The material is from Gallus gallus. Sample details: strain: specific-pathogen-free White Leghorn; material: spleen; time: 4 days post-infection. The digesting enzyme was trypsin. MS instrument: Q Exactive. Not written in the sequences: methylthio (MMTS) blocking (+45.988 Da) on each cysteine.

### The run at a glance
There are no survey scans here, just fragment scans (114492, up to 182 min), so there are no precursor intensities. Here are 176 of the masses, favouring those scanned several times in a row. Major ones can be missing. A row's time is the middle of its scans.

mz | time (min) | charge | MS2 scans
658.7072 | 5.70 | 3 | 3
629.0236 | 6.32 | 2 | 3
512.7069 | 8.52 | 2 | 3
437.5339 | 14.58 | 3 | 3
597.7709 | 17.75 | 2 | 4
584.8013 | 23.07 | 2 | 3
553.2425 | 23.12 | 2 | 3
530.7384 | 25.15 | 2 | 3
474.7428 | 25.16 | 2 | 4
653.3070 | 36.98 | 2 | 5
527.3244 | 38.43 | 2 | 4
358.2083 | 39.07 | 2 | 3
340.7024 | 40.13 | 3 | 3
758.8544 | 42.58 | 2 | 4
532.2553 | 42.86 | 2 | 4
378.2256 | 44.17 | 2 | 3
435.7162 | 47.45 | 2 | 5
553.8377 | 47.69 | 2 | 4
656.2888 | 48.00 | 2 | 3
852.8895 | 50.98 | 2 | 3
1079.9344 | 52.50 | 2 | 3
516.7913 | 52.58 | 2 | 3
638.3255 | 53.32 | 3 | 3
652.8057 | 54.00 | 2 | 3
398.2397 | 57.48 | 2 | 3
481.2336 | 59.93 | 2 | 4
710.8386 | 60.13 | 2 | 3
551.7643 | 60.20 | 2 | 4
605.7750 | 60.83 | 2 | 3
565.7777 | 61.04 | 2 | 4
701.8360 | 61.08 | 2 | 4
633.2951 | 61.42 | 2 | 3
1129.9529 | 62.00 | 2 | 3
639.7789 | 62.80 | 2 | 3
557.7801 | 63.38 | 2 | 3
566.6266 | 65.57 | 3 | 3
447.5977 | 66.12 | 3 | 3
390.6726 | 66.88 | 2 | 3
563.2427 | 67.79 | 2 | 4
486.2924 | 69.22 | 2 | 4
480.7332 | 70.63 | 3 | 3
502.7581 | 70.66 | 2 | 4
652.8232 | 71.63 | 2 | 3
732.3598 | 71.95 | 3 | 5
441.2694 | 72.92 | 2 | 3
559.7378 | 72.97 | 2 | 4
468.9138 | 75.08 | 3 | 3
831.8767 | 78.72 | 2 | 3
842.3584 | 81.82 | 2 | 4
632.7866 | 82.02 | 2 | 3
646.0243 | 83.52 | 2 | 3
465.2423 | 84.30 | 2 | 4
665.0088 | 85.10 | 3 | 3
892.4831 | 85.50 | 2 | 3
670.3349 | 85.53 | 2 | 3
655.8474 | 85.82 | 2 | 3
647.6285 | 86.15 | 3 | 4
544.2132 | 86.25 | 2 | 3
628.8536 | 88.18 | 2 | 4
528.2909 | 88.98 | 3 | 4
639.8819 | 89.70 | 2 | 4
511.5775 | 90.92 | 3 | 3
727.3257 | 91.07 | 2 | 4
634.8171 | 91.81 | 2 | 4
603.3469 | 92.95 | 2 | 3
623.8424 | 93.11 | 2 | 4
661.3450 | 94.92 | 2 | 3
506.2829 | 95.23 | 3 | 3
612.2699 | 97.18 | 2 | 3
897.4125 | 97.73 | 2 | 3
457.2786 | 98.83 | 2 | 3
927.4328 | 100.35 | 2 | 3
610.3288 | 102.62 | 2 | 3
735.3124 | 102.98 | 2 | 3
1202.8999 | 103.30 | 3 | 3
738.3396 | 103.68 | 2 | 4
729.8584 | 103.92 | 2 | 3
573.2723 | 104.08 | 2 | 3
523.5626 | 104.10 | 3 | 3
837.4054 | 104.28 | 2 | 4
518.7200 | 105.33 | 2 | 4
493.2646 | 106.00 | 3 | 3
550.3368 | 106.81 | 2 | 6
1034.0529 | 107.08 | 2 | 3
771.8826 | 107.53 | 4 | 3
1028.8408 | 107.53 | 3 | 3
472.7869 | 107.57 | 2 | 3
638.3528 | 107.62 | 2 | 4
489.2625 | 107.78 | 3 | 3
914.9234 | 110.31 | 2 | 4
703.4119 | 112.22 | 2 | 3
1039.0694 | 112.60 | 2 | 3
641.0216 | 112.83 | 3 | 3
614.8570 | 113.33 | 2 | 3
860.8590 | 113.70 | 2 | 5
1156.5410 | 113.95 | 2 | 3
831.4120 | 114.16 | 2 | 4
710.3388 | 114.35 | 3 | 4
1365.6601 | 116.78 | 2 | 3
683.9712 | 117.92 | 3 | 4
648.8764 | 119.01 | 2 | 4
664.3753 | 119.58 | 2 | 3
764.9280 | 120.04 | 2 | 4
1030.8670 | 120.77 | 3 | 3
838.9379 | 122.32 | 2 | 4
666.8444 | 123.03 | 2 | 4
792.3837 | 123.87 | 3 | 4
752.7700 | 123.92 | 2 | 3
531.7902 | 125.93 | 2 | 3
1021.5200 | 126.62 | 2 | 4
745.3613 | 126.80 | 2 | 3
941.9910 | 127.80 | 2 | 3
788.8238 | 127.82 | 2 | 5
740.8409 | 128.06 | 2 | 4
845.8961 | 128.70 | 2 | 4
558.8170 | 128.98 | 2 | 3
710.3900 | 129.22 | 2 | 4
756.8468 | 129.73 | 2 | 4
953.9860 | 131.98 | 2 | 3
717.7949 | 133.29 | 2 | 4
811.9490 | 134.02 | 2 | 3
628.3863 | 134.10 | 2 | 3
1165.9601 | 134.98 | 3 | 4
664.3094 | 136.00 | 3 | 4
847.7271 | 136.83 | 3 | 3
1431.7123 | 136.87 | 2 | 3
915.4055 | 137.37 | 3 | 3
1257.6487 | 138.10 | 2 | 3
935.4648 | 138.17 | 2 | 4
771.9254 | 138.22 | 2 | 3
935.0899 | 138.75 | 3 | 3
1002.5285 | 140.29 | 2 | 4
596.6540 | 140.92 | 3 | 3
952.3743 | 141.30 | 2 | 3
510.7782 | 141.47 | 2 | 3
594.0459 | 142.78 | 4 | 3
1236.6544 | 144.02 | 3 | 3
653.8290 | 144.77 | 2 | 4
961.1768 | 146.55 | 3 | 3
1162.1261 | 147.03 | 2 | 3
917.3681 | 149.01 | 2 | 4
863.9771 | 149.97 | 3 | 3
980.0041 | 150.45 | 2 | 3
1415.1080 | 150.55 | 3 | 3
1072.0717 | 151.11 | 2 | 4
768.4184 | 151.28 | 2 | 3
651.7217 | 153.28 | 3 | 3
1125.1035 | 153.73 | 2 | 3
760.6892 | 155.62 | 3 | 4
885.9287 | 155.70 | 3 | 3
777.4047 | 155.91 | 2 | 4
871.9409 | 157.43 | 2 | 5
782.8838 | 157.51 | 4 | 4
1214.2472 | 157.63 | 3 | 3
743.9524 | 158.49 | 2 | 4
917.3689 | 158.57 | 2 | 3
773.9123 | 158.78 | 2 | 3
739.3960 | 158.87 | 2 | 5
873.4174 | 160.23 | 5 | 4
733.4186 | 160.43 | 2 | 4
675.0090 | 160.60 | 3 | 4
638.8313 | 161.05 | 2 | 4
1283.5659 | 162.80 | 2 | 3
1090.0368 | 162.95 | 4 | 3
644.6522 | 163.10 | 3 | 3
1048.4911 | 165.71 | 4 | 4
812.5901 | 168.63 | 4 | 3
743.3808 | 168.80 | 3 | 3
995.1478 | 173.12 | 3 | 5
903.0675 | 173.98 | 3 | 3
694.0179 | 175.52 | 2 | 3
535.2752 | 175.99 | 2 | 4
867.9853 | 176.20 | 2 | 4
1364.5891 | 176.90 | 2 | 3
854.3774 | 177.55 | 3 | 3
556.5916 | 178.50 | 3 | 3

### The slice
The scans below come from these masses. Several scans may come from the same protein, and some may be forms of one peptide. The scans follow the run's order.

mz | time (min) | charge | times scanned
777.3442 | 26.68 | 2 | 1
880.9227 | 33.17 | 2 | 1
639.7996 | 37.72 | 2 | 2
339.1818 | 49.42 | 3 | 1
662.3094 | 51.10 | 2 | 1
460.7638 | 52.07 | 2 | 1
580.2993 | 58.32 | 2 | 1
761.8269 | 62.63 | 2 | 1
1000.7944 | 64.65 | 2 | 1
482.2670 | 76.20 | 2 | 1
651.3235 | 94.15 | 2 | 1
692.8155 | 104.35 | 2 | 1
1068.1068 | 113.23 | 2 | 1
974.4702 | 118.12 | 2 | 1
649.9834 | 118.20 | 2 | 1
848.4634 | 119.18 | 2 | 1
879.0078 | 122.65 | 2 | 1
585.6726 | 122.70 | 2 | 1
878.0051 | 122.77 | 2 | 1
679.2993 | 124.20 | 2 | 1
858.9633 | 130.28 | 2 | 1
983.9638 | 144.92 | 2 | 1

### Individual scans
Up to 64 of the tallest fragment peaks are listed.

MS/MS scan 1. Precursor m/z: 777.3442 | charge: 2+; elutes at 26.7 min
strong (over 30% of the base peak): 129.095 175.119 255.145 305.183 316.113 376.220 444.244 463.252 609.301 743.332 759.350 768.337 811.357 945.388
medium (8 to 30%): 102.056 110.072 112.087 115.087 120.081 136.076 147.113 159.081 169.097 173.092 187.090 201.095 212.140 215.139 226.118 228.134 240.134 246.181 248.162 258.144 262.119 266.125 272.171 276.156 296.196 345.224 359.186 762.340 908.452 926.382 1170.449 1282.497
What it could be: {"LNRDEDSDSYSPR": "99%"}
Source protein: Sorbin and SH3 domain containing 1 (SORBS1, A0A8V0ZRJ2)
Peak annotations: 102.056 is imm E; 112.087 is imm R-NH3; 136.076 is imm Y; 175.119 is y1; 228.134 is b2; 255.145 is y2-NH3; 272.171 is y2; 609.301 is y5; 743.332 is b6; 768.337 is precursor-H2O^2; 811.357 is y7; 926.382 is y8; 945.388 is b8; 1170.449 is y10

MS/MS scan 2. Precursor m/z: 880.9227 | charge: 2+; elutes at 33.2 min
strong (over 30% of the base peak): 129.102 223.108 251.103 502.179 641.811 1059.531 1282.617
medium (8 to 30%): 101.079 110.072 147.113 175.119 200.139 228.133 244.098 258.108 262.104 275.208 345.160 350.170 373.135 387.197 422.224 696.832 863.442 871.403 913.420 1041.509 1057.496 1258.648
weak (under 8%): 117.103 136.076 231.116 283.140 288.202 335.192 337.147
What it could be: {"SYVQPQAQQQGASPDR as its M+1 isotope": "85%"}
Source protein: Sorbin and SH3 domain containing 1 (SORBS1, A0A8V0ZRJ2)
Peak annotations: 136.076 is imm Y; 175.119 is y1; 200.139 is internal VQ-CO; 223.108 is a2; 228.133 is internal VQ; 251.103 is b2; 350.170 is b3; 387.197 is y3; 641.811 is y12^2; 696.832 is y13-H2O^2; 1057.496 is y10; 1282.617 is y12

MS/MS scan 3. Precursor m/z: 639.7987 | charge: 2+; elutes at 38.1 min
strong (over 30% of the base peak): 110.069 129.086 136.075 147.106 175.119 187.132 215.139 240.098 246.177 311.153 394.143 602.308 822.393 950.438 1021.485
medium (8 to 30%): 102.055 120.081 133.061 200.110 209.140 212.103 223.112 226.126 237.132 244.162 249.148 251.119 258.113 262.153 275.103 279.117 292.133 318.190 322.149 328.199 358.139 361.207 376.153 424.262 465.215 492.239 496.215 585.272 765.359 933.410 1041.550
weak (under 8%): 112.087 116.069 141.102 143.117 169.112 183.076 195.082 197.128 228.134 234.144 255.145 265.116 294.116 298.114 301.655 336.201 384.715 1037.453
What it could be: {"EQAQGYPQMAR": "99%"}
Source protein: Alpha-N-acetylgalactosaminidase (NAGA, Q90744)
Peak annotations: 102.055 is a1; 112.087 is imm R-NH3; 136.075 is imm Y; 175.119 is y1; 240.098 is b2-H2O; 258.113 is b2; 301.655 is y5^2; 496.215 is b5-H2O; 585.272 is y5-NH3; 602.308 is y5; 765.359 is y6; 822.393 is y7; 933.410 is y8-NH3; 950.438 is y8; 1021.485 is y9

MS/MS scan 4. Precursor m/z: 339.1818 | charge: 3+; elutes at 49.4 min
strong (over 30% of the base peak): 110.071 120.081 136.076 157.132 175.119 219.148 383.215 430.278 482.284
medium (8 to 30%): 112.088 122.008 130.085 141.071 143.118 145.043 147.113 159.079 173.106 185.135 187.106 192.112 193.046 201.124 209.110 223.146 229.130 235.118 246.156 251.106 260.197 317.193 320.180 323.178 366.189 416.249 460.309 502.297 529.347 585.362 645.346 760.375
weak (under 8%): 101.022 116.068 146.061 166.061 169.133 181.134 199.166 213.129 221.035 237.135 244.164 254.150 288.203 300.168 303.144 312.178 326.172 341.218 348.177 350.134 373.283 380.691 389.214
What it could be: {"ALADYVHAR": "99%"}
Source protein: Alpha-N-acetylgalactosaminidase (NAGA, Q90744)
Peak annotations: 110.071 is imm H; 112.088 is imm R-NH3; 136.076 is imm Y; 157.132 is a2; 175.119 is y1; 192.112 is y3^2; 229.130 is y2-NH3; 237.135 is internal VH; 246.156 is y2; 323.178 is y5^2; 350.134 is internal ADY; 366.189 is y3-NH3; 380.691 is y6^2; 383.215 is y3; 482.284 is y4; 645.346 is y5; 760.375 is y6

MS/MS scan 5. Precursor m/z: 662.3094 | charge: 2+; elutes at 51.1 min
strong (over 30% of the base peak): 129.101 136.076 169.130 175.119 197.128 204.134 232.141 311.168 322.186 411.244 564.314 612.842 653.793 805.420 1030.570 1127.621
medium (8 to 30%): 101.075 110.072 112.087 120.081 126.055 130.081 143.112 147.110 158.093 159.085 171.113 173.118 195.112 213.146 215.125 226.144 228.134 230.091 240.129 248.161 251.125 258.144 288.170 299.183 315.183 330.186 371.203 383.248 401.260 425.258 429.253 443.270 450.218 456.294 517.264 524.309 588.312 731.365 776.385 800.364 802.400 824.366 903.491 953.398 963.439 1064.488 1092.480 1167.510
What it could be: {"RVDENWYEGR": "99%"}
Source protein: Sorbin and SH3 domain containing 1 (SORBS1, A0A8V0ZRJ2)
Peak annotations: 112.087 is imm R-NH3; 136.076 is imm Y; 158.093 is y1-NH3; 175.119 is y1; 232.141 is y2; 371.203 is b3; 653.793 is precursor-NH3^2; 800.364 is b6; 824.366 is y6; 953.398 is y7; 963.439 is b7; 1064.488 is a8; 1092.480 is b8; 1167.510 is y9

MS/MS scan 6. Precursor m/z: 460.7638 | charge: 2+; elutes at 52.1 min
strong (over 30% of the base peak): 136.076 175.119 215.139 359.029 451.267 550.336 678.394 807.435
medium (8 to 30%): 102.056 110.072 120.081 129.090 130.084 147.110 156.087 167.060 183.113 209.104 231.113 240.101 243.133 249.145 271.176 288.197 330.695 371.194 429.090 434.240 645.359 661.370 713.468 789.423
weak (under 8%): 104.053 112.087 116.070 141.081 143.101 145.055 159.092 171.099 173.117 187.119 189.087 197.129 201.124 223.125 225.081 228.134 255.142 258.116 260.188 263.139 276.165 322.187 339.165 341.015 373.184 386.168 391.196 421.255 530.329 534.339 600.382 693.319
What it could be: {"IENIYIR": "45%"}
Peak annotations: 102.056 is imm E; 112.087 is imm R-NH3; 136.076 is imm Y; 175.119 is y1; 215.139 is a2; 228.134 is internal NI; 243.133 is b2; 271.176 is y2-NH3; 339.165 is b3-H2O; 391.196 is internal NIY; 434.240 is y3-NH3; 451.267 is y3; 661.370 is y5-NH3; 678.394 is y5; 789.423 is y6-H2O; 807.435 is y6

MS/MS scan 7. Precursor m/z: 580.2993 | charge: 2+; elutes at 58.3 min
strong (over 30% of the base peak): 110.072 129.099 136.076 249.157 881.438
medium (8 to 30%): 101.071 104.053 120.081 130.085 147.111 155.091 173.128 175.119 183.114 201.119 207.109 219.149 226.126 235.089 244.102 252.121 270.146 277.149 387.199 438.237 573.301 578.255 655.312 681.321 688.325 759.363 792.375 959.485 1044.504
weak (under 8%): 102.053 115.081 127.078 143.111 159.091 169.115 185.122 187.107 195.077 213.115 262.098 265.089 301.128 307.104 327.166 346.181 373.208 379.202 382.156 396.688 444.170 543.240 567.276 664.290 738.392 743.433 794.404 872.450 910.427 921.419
What it could be: {"LSSLADSVPDR": "99%"}
Source protein: Sorbin and SH3 domain containing 1 (SORBS1, A0A8V0ZRJ2)
Peak annotations: 173.128 is a2; 175.119 is y1; 183.114 is b2-H2O; 270.146 is b3-H2O; 387.199 is y3; 573.301 is y5; 688.325 is y6; 759.363 is y7; 872.450 is y8; 959.485 is y9
Another precursor seems to contribute: NPGNQAAYEHFETMK/3 at m/z 579.59, with 147.111 is y1; 379.202 is y3; 655.312 is y5; 792.375 is y6; 921.419 is y7

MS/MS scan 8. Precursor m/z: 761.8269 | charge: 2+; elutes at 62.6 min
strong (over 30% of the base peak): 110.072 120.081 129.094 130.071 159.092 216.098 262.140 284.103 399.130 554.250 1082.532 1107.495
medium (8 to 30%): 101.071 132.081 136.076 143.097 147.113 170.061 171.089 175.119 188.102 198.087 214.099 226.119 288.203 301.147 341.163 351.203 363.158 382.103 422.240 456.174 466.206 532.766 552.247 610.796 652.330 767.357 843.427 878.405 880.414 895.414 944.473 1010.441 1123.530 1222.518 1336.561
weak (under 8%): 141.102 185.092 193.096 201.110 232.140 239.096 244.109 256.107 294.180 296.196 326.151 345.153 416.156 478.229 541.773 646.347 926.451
What it could be: {"WNDPDQDTEAGFK": "99%"}
Source protein: MYG1 exonuclease (C12orf10, A0A8V0ZZL9)
Peak annotations: 101.071 is imm Q; 120.081 is imm F; 147.113 is y1; 159.092 is imm W; 284.103 is b2-NH3; 294.180 is y2; 351.203 is y3; 399.130 is b3-NH3; 416.156 is b3; 422.240 is y4; 456.174 is internal DPDQ; 554.250 is y10^2; 652.330 is y6; 767.357 is y7; 895.414 is y8; 1010.441 is y9; 1107.495 is y10; 1222.518 is y11; 1336.561 is y12

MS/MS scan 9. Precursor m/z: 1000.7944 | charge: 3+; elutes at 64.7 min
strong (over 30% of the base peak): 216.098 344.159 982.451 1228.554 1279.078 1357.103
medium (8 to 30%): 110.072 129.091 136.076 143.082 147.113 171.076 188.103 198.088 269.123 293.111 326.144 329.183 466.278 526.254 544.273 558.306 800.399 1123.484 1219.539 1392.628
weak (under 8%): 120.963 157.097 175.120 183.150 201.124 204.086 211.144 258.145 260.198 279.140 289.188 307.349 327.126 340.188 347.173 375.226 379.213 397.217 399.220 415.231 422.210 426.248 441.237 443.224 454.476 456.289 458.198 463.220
What it could be: {"NTAGVTPLETSTDHSSYSTYSPNYHAAK as its M+1 isotope": "90%"}
Source protein: Sorbin and SH3 domain containing 1 (SORBS1, A0A8V0ZRJ2)
Peak annotations: 110.072 is imm H; 136.076 is imm Y; 143.082 is internal AA; 147.113 is y1; 157.097 is internal GV; 183.150 is internal PL-CO; 188.103 is a2; 198.088 is b2-H2O; 201.124 is y2-NH3; 211.144 is internal PL; 216.098 is b2; 258.145 is internal GVT; 269.123 is b3-H2O; 289.188 is y3; 326.144 is b4-H2O; 327.126 is b4-NH3; 329.183 is internal TAGV; 340.188 is internal PLE; 344.159 is b4; 415.231 is a5; 426.248 is y4; 441.237 is internal TPLE; 443.224 is b5; 526.254 is b6-H2O; 544.273 is b6; 800.399 is y7; 1123.484 is y20^2; 1219.539 is y22-H2O^2; 1228.554 is y22^2; 1279.078 is y23^2; 1392.628 is y26^2

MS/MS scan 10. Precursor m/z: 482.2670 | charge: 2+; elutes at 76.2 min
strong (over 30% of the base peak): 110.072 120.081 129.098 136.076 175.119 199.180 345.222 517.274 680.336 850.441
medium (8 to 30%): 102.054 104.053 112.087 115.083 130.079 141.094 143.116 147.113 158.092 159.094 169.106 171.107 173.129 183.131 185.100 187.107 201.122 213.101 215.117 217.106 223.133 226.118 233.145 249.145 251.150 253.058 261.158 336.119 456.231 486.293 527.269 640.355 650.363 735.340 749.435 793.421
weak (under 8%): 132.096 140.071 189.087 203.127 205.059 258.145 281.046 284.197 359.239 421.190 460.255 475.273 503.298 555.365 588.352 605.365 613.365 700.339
What it could be: {"LGIYGDLGR": "99%"}
Source protein: a variant or close relative of Alpha-N-acetylgalactosaminidase (NAGA, Q90744)
Peak annotations: 112.087 is imm R-NH3; 136.076 is imm Y; 143.116 is a2; 158.092 is y1-NH3; 175.119 is y1; 284.197 is b3; 336.119 is internal YGD; 345.222 is y3; 460.255 is y4; 517.274 is y5; 680.336 is y6; 793.421 is y7; 850.441 is y8

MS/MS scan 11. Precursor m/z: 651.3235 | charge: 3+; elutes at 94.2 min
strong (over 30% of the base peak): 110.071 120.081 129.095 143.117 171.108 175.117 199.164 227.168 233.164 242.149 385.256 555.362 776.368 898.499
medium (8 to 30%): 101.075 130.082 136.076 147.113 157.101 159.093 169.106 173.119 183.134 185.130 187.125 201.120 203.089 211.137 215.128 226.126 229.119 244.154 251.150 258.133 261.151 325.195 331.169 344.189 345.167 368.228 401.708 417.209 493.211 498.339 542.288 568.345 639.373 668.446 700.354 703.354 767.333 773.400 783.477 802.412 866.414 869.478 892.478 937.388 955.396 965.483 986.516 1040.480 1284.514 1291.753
What it could be: {"SPQHMADTSVDDIGIPLR": "90%"}
Source protein: Sorbin and SH3 domain containing 1 (SORBS1, A0A8V0ZRJ2)
Peak annotations: 110.071 is imm H; 175.117 is y1; 368.228 is y3-NH3; 385.256 is y3; 498.339 is y4; 555.362 is y5; 668.446 is y6; 783.477 is y7; 898.499 is y8; 937.388 is b9-H2O; 955.396 is b9; 1284.514 is b12

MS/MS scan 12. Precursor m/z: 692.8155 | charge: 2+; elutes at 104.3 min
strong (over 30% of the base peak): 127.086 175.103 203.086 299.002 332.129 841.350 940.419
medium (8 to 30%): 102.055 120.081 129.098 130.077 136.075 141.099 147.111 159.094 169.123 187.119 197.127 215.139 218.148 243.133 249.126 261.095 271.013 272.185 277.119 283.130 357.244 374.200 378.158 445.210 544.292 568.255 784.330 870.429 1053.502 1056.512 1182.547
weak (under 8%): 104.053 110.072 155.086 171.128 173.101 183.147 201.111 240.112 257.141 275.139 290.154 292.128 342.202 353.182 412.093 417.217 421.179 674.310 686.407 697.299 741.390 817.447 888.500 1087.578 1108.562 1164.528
What it could be: {"AMELVGSEFMDR": "99%"}
Source protein: MYG1 exonuclease (C12orf10, A0A8V0ZZL9)
Peak annotations: 102.055 is imm E; 104.053 is imm M; 120.081 is imm F; 203.086 is b2; 332.129 is b3; 342.202 is internal ELV; 417.217 is a4; 445.210 is b4; 568.255 is y4; 697.299 is y5; 784.330 is y6; 841.350 is y7; 940.419 is y8; 1053.502 is y9; 1164.528 is y10-H2O; 1182.547 is y10

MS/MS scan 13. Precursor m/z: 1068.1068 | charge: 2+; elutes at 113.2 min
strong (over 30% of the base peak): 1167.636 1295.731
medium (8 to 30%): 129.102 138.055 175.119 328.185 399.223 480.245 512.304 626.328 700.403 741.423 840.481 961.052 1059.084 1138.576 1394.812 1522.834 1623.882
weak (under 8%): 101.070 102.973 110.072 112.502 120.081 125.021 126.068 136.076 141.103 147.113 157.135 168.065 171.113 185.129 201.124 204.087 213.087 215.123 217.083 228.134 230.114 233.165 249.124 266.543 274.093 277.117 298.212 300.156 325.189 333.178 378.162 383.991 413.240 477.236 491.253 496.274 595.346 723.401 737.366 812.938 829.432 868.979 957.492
What it could be: {"VDLALTQVKPLQEPVLSER": "99%"}
Source protein: Sorbin and SH3 domain containing 1 (SORBS1, A0A8V0ZRJ2)
Peak annotations: 101.070 is imm Q; 157.135 is internal LA-CO; 175.119 is y1; 185.129 is internal LA; 201.124 is internal LS; 217.083 is internal SE; 228.134 is internal QV; 230.114 is internal TQ; 298.212 is internal LAL; 300.156 is internal DLA; 328.185 is b3; 399.223 is b4; 413.240 is internal DLAL; 512.304 is b5; 595.346 is b6-H2O; 700.403 is y6; 723.401 is b7-H2O; 741.423 is b7; 829.432 is y7; 840.481 is b8; 957.492 is y8; 961.052 is y17^2; 1059.084 is precursor-H2O^2; 1167.636 is y10; 1295.731 is y11; 1394.812 is y12; 1522.834 is y13; 1623.882 is y14

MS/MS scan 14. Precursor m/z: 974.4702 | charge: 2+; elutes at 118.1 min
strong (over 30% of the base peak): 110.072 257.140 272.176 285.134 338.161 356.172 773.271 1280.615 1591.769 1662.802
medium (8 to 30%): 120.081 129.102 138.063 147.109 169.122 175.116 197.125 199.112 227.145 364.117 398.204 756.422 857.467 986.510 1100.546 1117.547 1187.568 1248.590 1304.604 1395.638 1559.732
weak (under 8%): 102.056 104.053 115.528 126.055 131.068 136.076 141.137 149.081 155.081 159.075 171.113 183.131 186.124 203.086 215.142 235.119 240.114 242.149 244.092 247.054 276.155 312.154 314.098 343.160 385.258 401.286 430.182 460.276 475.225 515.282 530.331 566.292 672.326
What it could be: {"HFAPVDYMETPEEIIR as its M+1 isotope": "99%"}
Source protein: Sorbin and SH3 domain containing 1 (SORBS1, A0A8V0ZRJ2)
Peak annotations: 102.056 is imm E; 104.053 is imm M; 110.072 is imm H; 120.081 is imm F; 136.076 is imm Y; 175.116 is y1; 257.140 is a2; 285.134 is b2; 312.154 is internal PVD; 338.161 is b3-H2O; 356.172 is b3; 401.286 is y3; 530.331 is y4; 756.422 is y6; 857.467 is y7; 986.510 is y8; 1100.546 is y9-NH3; 1117.547 is y9; 1280.615 is y10; 1395.638 is y11; 1591.769 is y13; 1662.802 is y14

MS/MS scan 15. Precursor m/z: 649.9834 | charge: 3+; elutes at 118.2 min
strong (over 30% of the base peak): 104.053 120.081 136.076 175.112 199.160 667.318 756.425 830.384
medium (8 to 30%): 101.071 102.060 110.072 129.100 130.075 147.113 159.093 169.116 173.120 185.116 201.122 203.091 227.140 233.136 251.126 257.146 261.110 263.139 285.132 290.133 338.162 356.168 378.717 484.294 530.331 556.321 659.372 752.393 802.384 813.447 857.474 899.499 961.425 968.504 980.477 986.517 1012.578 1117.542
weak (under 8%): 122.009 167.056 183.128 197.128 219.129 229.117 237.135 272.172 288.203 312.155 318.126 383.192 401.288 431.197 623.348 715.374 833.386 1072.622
What it could be: {"HFAPVDYMETPEEIIR as its M+1 isotope": "99%"}
Source protein: Sorbin and SH3 domain containing 1 (SORBS1, A0A8V0ZRJ2)
Peak annotations: 104.053 is imm M; 110.072 is imm H; 120.081 is imm F; 136.076 is imm Y; 197.128 is internal PV; 285.132 is b2; 288.203 is y2; 312.155 is internal PVD; 338.162 is b3-H2O; 356.168 is b3; 378.717 is y6^2; 383.192 is internal APVD; 401.288 is y3; 530.331 is y4; 659.372 is y5; 667.318 is b6; 756.425 is y6; 802.384 is a7; 830.384 is b7; 857.474 is y7; 961.425 is b8; 968.504 is y8-H2O; 986.517 is y8

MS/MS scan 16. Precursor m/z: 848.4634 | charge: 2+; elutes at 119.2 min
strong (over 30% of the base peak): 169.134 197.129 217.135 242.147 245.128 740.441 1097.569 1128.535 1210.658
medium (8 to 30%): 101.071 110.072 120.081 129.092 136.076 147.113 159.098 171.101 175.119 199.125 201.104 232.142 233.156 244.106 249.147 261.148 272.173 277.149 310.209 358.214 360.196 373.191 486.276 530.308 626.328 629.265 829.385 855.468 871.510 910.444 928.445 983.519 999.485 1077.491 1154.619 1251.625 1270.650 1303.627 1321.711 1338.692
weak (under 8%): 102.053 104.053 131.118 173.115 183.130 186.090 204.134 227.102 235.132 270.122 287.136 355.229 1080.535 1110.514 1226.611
What it could be: {"LMIQINQDPLGIQGR": "99%"}
Source protein: Alpha-N-acetylgalactosaminidase (NAGA, Q90744)
Peak annotations: 101.071 is imm Q; 104.053 is imm M; 175.119 is y1; 217.135 is a2; 232.142 is y2; 245.128 is b2; 358.214 is b3; 360.196 is y3; 373.191 is internal MIQ; 486.276 is b4; 530.308 is y5; 740.441 is y7; 855.468 is y8; 983.519 is y9; 1080.535 is y10-NH3; 1097.569 is y10; 1210.658 is y11; 1321.711 is y12-NH3; 1338.692 is y12

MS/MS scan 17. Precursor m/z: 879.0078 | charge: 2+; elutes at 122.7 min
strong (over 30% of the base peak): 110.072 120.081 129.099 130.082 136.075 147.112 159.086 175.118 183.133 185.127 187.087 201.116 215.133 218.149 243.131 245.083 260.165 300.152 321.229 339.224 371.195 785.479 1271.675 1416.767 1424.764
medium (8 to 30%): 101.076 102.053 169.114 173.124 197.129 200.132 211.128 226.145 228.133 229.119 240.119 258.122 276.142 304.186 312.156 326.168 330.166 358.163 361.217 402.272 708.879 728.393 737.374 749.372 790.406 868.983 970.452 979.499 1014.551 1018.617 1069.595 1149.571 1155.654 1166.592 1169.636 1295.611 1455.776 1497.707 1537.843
What it could be: {"KPLPLQVLEYGDAIAK as its M+2 isotope": "85%"}
Source protein: Sorbin and SH3 domain containing 1 (SORBS1, A0A8V0ZRJ2)
Peak annotations: 102.053 is imm E; 136.075 is imm Y; 147.112 is y1; 218.149 is y2; 300.152 is internal DAI; 321.229 is b3-H2O; 402.272 is y4; 708.879 is y13^2; 737.374 is y7; 868.983 is precursor-H2O^2; 979.499 is y9; 1018.617 is b9; 1416.767 is y13; 1424.764 is b13; 1537.843 is b14

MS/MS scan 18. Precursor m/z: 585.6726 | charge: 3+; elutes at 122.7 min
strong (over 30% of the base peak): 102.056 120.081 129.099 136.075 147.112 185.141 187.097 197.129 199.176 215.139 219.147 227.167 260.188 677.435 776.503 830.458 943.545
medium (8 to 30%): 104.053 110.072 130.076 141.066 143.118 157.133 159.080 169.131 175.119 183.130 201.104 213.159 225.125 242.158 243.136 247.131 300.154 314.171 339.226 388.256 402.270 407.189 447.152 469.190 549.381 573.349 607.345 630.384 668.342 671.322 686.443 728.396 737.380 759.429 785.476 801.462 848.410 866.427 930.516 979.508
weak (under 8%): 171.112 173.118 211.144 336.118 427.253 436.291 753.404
What it could be: {"KPLPLQVLEYGDAIAK": "99%"}
Source protein: Sorbin and SH3 domain containing 1 (SORBS1, A0A8V0ZRJ2)
Peak annotations: 102.056 is imm E; 136.075 is imm Y; 147.112 is y1; 300.154 is internal DAI; 336.118 is internal YGD; 402.270 is y4; 436.291 is b4; 549.381 is b5; 677.435 is b6; 737.380 is y7; 776.503 is b7; 848.410 is y8-H2O; 866.427 is y8; 979.508 is y9
Another precursor seems to contribute: ILLAELEQLK/2 at m/z 585.36, with 388.256 is y3; 630.384 is y5; 759.429 is y6; 830.458 is y7; 943.545 is y8

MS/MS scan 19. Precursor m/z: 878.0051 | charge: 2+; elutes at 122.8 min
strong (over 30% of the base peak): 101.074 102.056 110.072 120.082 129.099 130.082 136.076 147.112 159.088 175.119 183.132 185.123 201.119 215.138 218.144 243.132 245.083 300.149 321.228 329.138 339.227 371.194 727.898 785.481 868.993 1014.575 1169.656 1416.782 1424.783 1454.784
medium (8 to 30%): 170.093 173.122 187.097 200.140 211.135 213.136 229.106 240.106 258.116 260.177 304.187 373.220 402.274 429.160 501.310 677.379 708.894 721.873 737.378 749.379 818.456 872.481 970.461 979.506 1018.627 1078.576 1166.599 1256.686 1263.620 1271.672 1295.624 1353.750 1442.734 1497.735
The same neutral mass as scan 18, at another charge and at about the same time. Recurring here: that scan's y1, y4, y7 and y9.
What it could be: {"KPLPLQVLEYGDAIAK": "90%"}
Source protein: Sorbin and SH3 domain containing 1 (SORBS1, A0A8V0ZRJ2)
Peak annotations: 102.056 is imm E; 136.076 is imm Y; 147.112 is y1; 200.140 is y2-H2O; 321.228 is b3-H2O; 371.194 is internal DAIA; 402.274 is y4; 501.310 is b9-NH3^2; 677.379 is b12^2; 708.894 is y13^2; 737.378 is y7; 868.993 is precursor-H2O^2; 979.506 is y9; 1018.627 is b9; 1078.576 is y10; 1353.750 is b12; 1416.782 is y13; 1424.783 is b13

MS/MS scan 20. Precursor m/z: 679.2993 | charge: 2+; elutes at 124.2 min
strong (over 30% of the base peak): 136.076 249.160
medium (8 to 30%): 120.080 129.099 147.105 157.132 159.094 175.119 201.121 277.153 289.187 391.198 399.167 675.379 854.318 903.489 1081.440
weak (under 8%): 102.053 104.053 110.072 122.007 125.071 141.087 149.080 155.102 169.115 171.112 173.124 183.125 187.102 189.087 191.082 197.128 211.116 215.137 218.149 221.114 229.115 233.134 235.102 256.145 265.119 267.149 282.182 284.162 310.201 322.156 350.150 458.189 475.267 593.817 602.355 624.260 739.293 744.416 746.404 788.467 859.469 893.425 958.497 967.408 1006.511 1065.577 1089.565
What it could be: {"YINIDDCWAAK": "99%"}
Source protein: Alpha-N-acetylgalactosaminidase (NAGA, Q90744)
Peak annotations: 136.076 is imm Y; 159.094 is imm W; 201.121 is y2-NH3; 218.149 is y2; 249.160 is a2; 277.153 is b2; 289.187 is y3; 391.198 is b3; 458.189 is internal NIDD; 475.267 is y4; 624.260 is y5; 739.293 is y6; 854.318 is y7; 967.408 is y8; 1081.440 is y9

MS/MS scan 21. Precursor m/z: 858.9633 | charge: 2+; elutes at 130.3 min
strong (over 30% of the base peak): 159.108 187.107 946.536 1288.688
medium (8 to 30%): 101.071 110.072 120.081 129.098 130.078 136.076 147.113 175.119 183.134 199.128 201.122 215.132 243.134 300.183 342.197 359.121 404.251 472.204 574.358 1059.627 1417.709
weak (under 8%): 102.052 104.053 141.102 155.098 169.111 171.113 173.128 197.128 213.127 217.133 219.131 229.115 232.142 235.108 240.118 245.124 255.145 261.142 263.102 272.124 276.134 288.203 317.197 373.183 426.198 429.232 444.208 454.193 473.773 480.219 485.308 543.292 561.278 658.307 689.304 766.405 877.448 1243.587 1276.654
What it could be: {"SVLEGGDIPFQGLSGLK": "99%"}
Source protein: Sorbin and SH3 domain containing 1 (SORBS1, A0A8V0ZRJ2)
Peak annotations: 101.071 is imm Q; 120.081 is imm F; 147.113 is y1; 171.113 is internal GL; 173.128 is internal LS-CO; 187.107 is b2; 201.122 is internal LS; 243.134 is internal LE; 276.134 is internal FQ; 359.121 is internal EGGD; 404.251 is y4; 429.232 is b4; 473.773 is y9^2; 543.292 is internal PFQGL; 574.358 is y6; 658.307 is b7; 946.536 is y9; 1059.627 is y10; 1288.688 is y13

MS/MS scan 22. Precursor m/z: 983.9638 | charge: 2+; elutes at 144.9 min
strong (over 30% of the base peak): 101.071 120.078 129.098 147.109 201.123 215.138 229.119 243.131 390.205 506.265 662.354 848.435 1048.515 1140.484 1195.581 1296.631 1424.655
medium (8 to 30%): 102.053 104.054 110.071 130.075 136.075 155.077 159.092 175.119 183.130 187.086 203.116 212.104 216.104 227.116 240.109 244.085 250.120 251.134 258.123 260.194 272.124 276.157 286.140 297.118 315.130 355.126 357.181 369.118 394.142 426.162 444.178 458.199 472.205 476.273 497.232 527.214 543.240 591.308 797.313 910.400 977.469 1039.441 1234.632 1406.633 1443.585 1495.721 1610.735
What it could be: {"VEQDAQTFAEWGVDMLK": "99%"}
Source protein: Alpha-N-acetylgalactosaminidase (NAGA, Q90744)
Peak annotations: 101.071 is imm Q; 104.054 is imm M; 159.092 is imm W; 201.123 is a2; 229.119 is b2; 260.194 is y2; 272.124 is internal GVD; 315.130 is internal QDA; 357.181 is b3; 472.205 is b4; 506.265 is y4; 543.240 is b5; 662.354 is y6; 848.435 is y7; 977.469 is y8; 1048.515 is y9; 1195.581 is y10; 1296.631 is y11; 1495.721 is y13
Another precursor seems to contribute: LEFMDGMTELGCDSIEK/2 at m/z 982.41, with 276.157 is y2; 390.205 is b3; 476.273 is y4; 797.313 is y7; 910.400 is y8; 1039.441 is y9; 1443.585 is y13

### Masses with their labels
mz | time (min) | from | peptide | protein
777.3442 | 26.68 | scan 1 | LNRDEDSDSYSPR | SORBS1
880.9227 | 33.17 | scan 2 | SYVQPQAQQQGASPDR as its M+1 isotope | SORBS1
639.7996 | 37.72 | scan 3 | EQAQGYPQMAR | NAGA
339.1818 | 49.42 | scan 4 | ALADYVHAR | NAGA
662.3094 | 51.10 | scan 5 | RVDENWYEGR | SORBS1
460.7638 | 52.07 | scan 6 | IENIYIR (only a guess) | -
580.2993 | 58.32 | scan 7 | LSSLADSVPDR | SORBS1
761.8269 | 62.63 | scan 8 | WNDPDQDTEAGFK | C12orf10
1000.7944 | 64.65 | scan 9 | NTAGVTPLETSTDHSSYSTYSPNYHAAK as its M+1 isotope | SORBS1
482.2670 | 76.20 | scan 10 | LGIYGDLGR | a variant or close relative of NAGA
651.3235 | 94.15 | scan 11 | SPQHMADTSVDDIGIPLR | SORBS1
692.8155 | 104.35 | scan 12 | AMELVGSEFMDR | C12orf10
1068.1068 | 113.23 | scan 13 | VDLALTQVKPLQEPVLSER | SORBS1
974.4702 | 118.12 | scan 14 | HFAPVDYMETPEEIIR as its M+1 isotope | SORBS1
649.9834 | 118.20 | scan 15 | HFAPVDYMETPEEIIR as its M+1 isotope | SORBS1
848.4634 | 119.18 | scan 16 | LMIQINQDPLGIQGR | NAGA
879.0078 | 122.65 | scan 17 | KPLPLQVLEYGDAIAK as its M+2 isotope | SORBS1
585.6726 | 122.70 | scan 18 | KPLPLQVLEYGDAIAK | SORBS1
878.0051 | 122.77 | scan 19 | KPLPLQVLEYGDAIAK | SORBS1
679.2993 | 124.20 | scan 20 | YINIDDCWAAK | NAGA
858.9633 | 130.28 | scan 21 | SVLEGGDIPFQGLSGLK | SORBS1
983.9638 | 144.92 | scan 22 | VEQDAQTFAEWGVDMLK | NAGA

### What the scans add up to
- Scans 1, 2, 5, 7, 9, 11, 13, 14, 15, 17, 18, 19 and 21: 10 peptides of Sorbin and SH3 domain containing 1 (SORBS1, A0A8V0ZRJ2). These scans cover residues 549-559, 565-583, 595-612, 631-643, 766-793, 815-831, 847-862, 991-1006, 1030-1039 and 1104-1119 of its 1185 residues.
- Scans 3, 4, 10, 16, 20 and 22: 6 peptides of Alpha-N-acetylgalactosaminidase (NAGA, Q90744) or of its close relatives.
- Scans 8 and 12: 2 peptides of MYG1 exonuclease (C12orf10, A0A8V0ZZL9). These scans cover residues 198-210 and 212-223 of its 368 residues.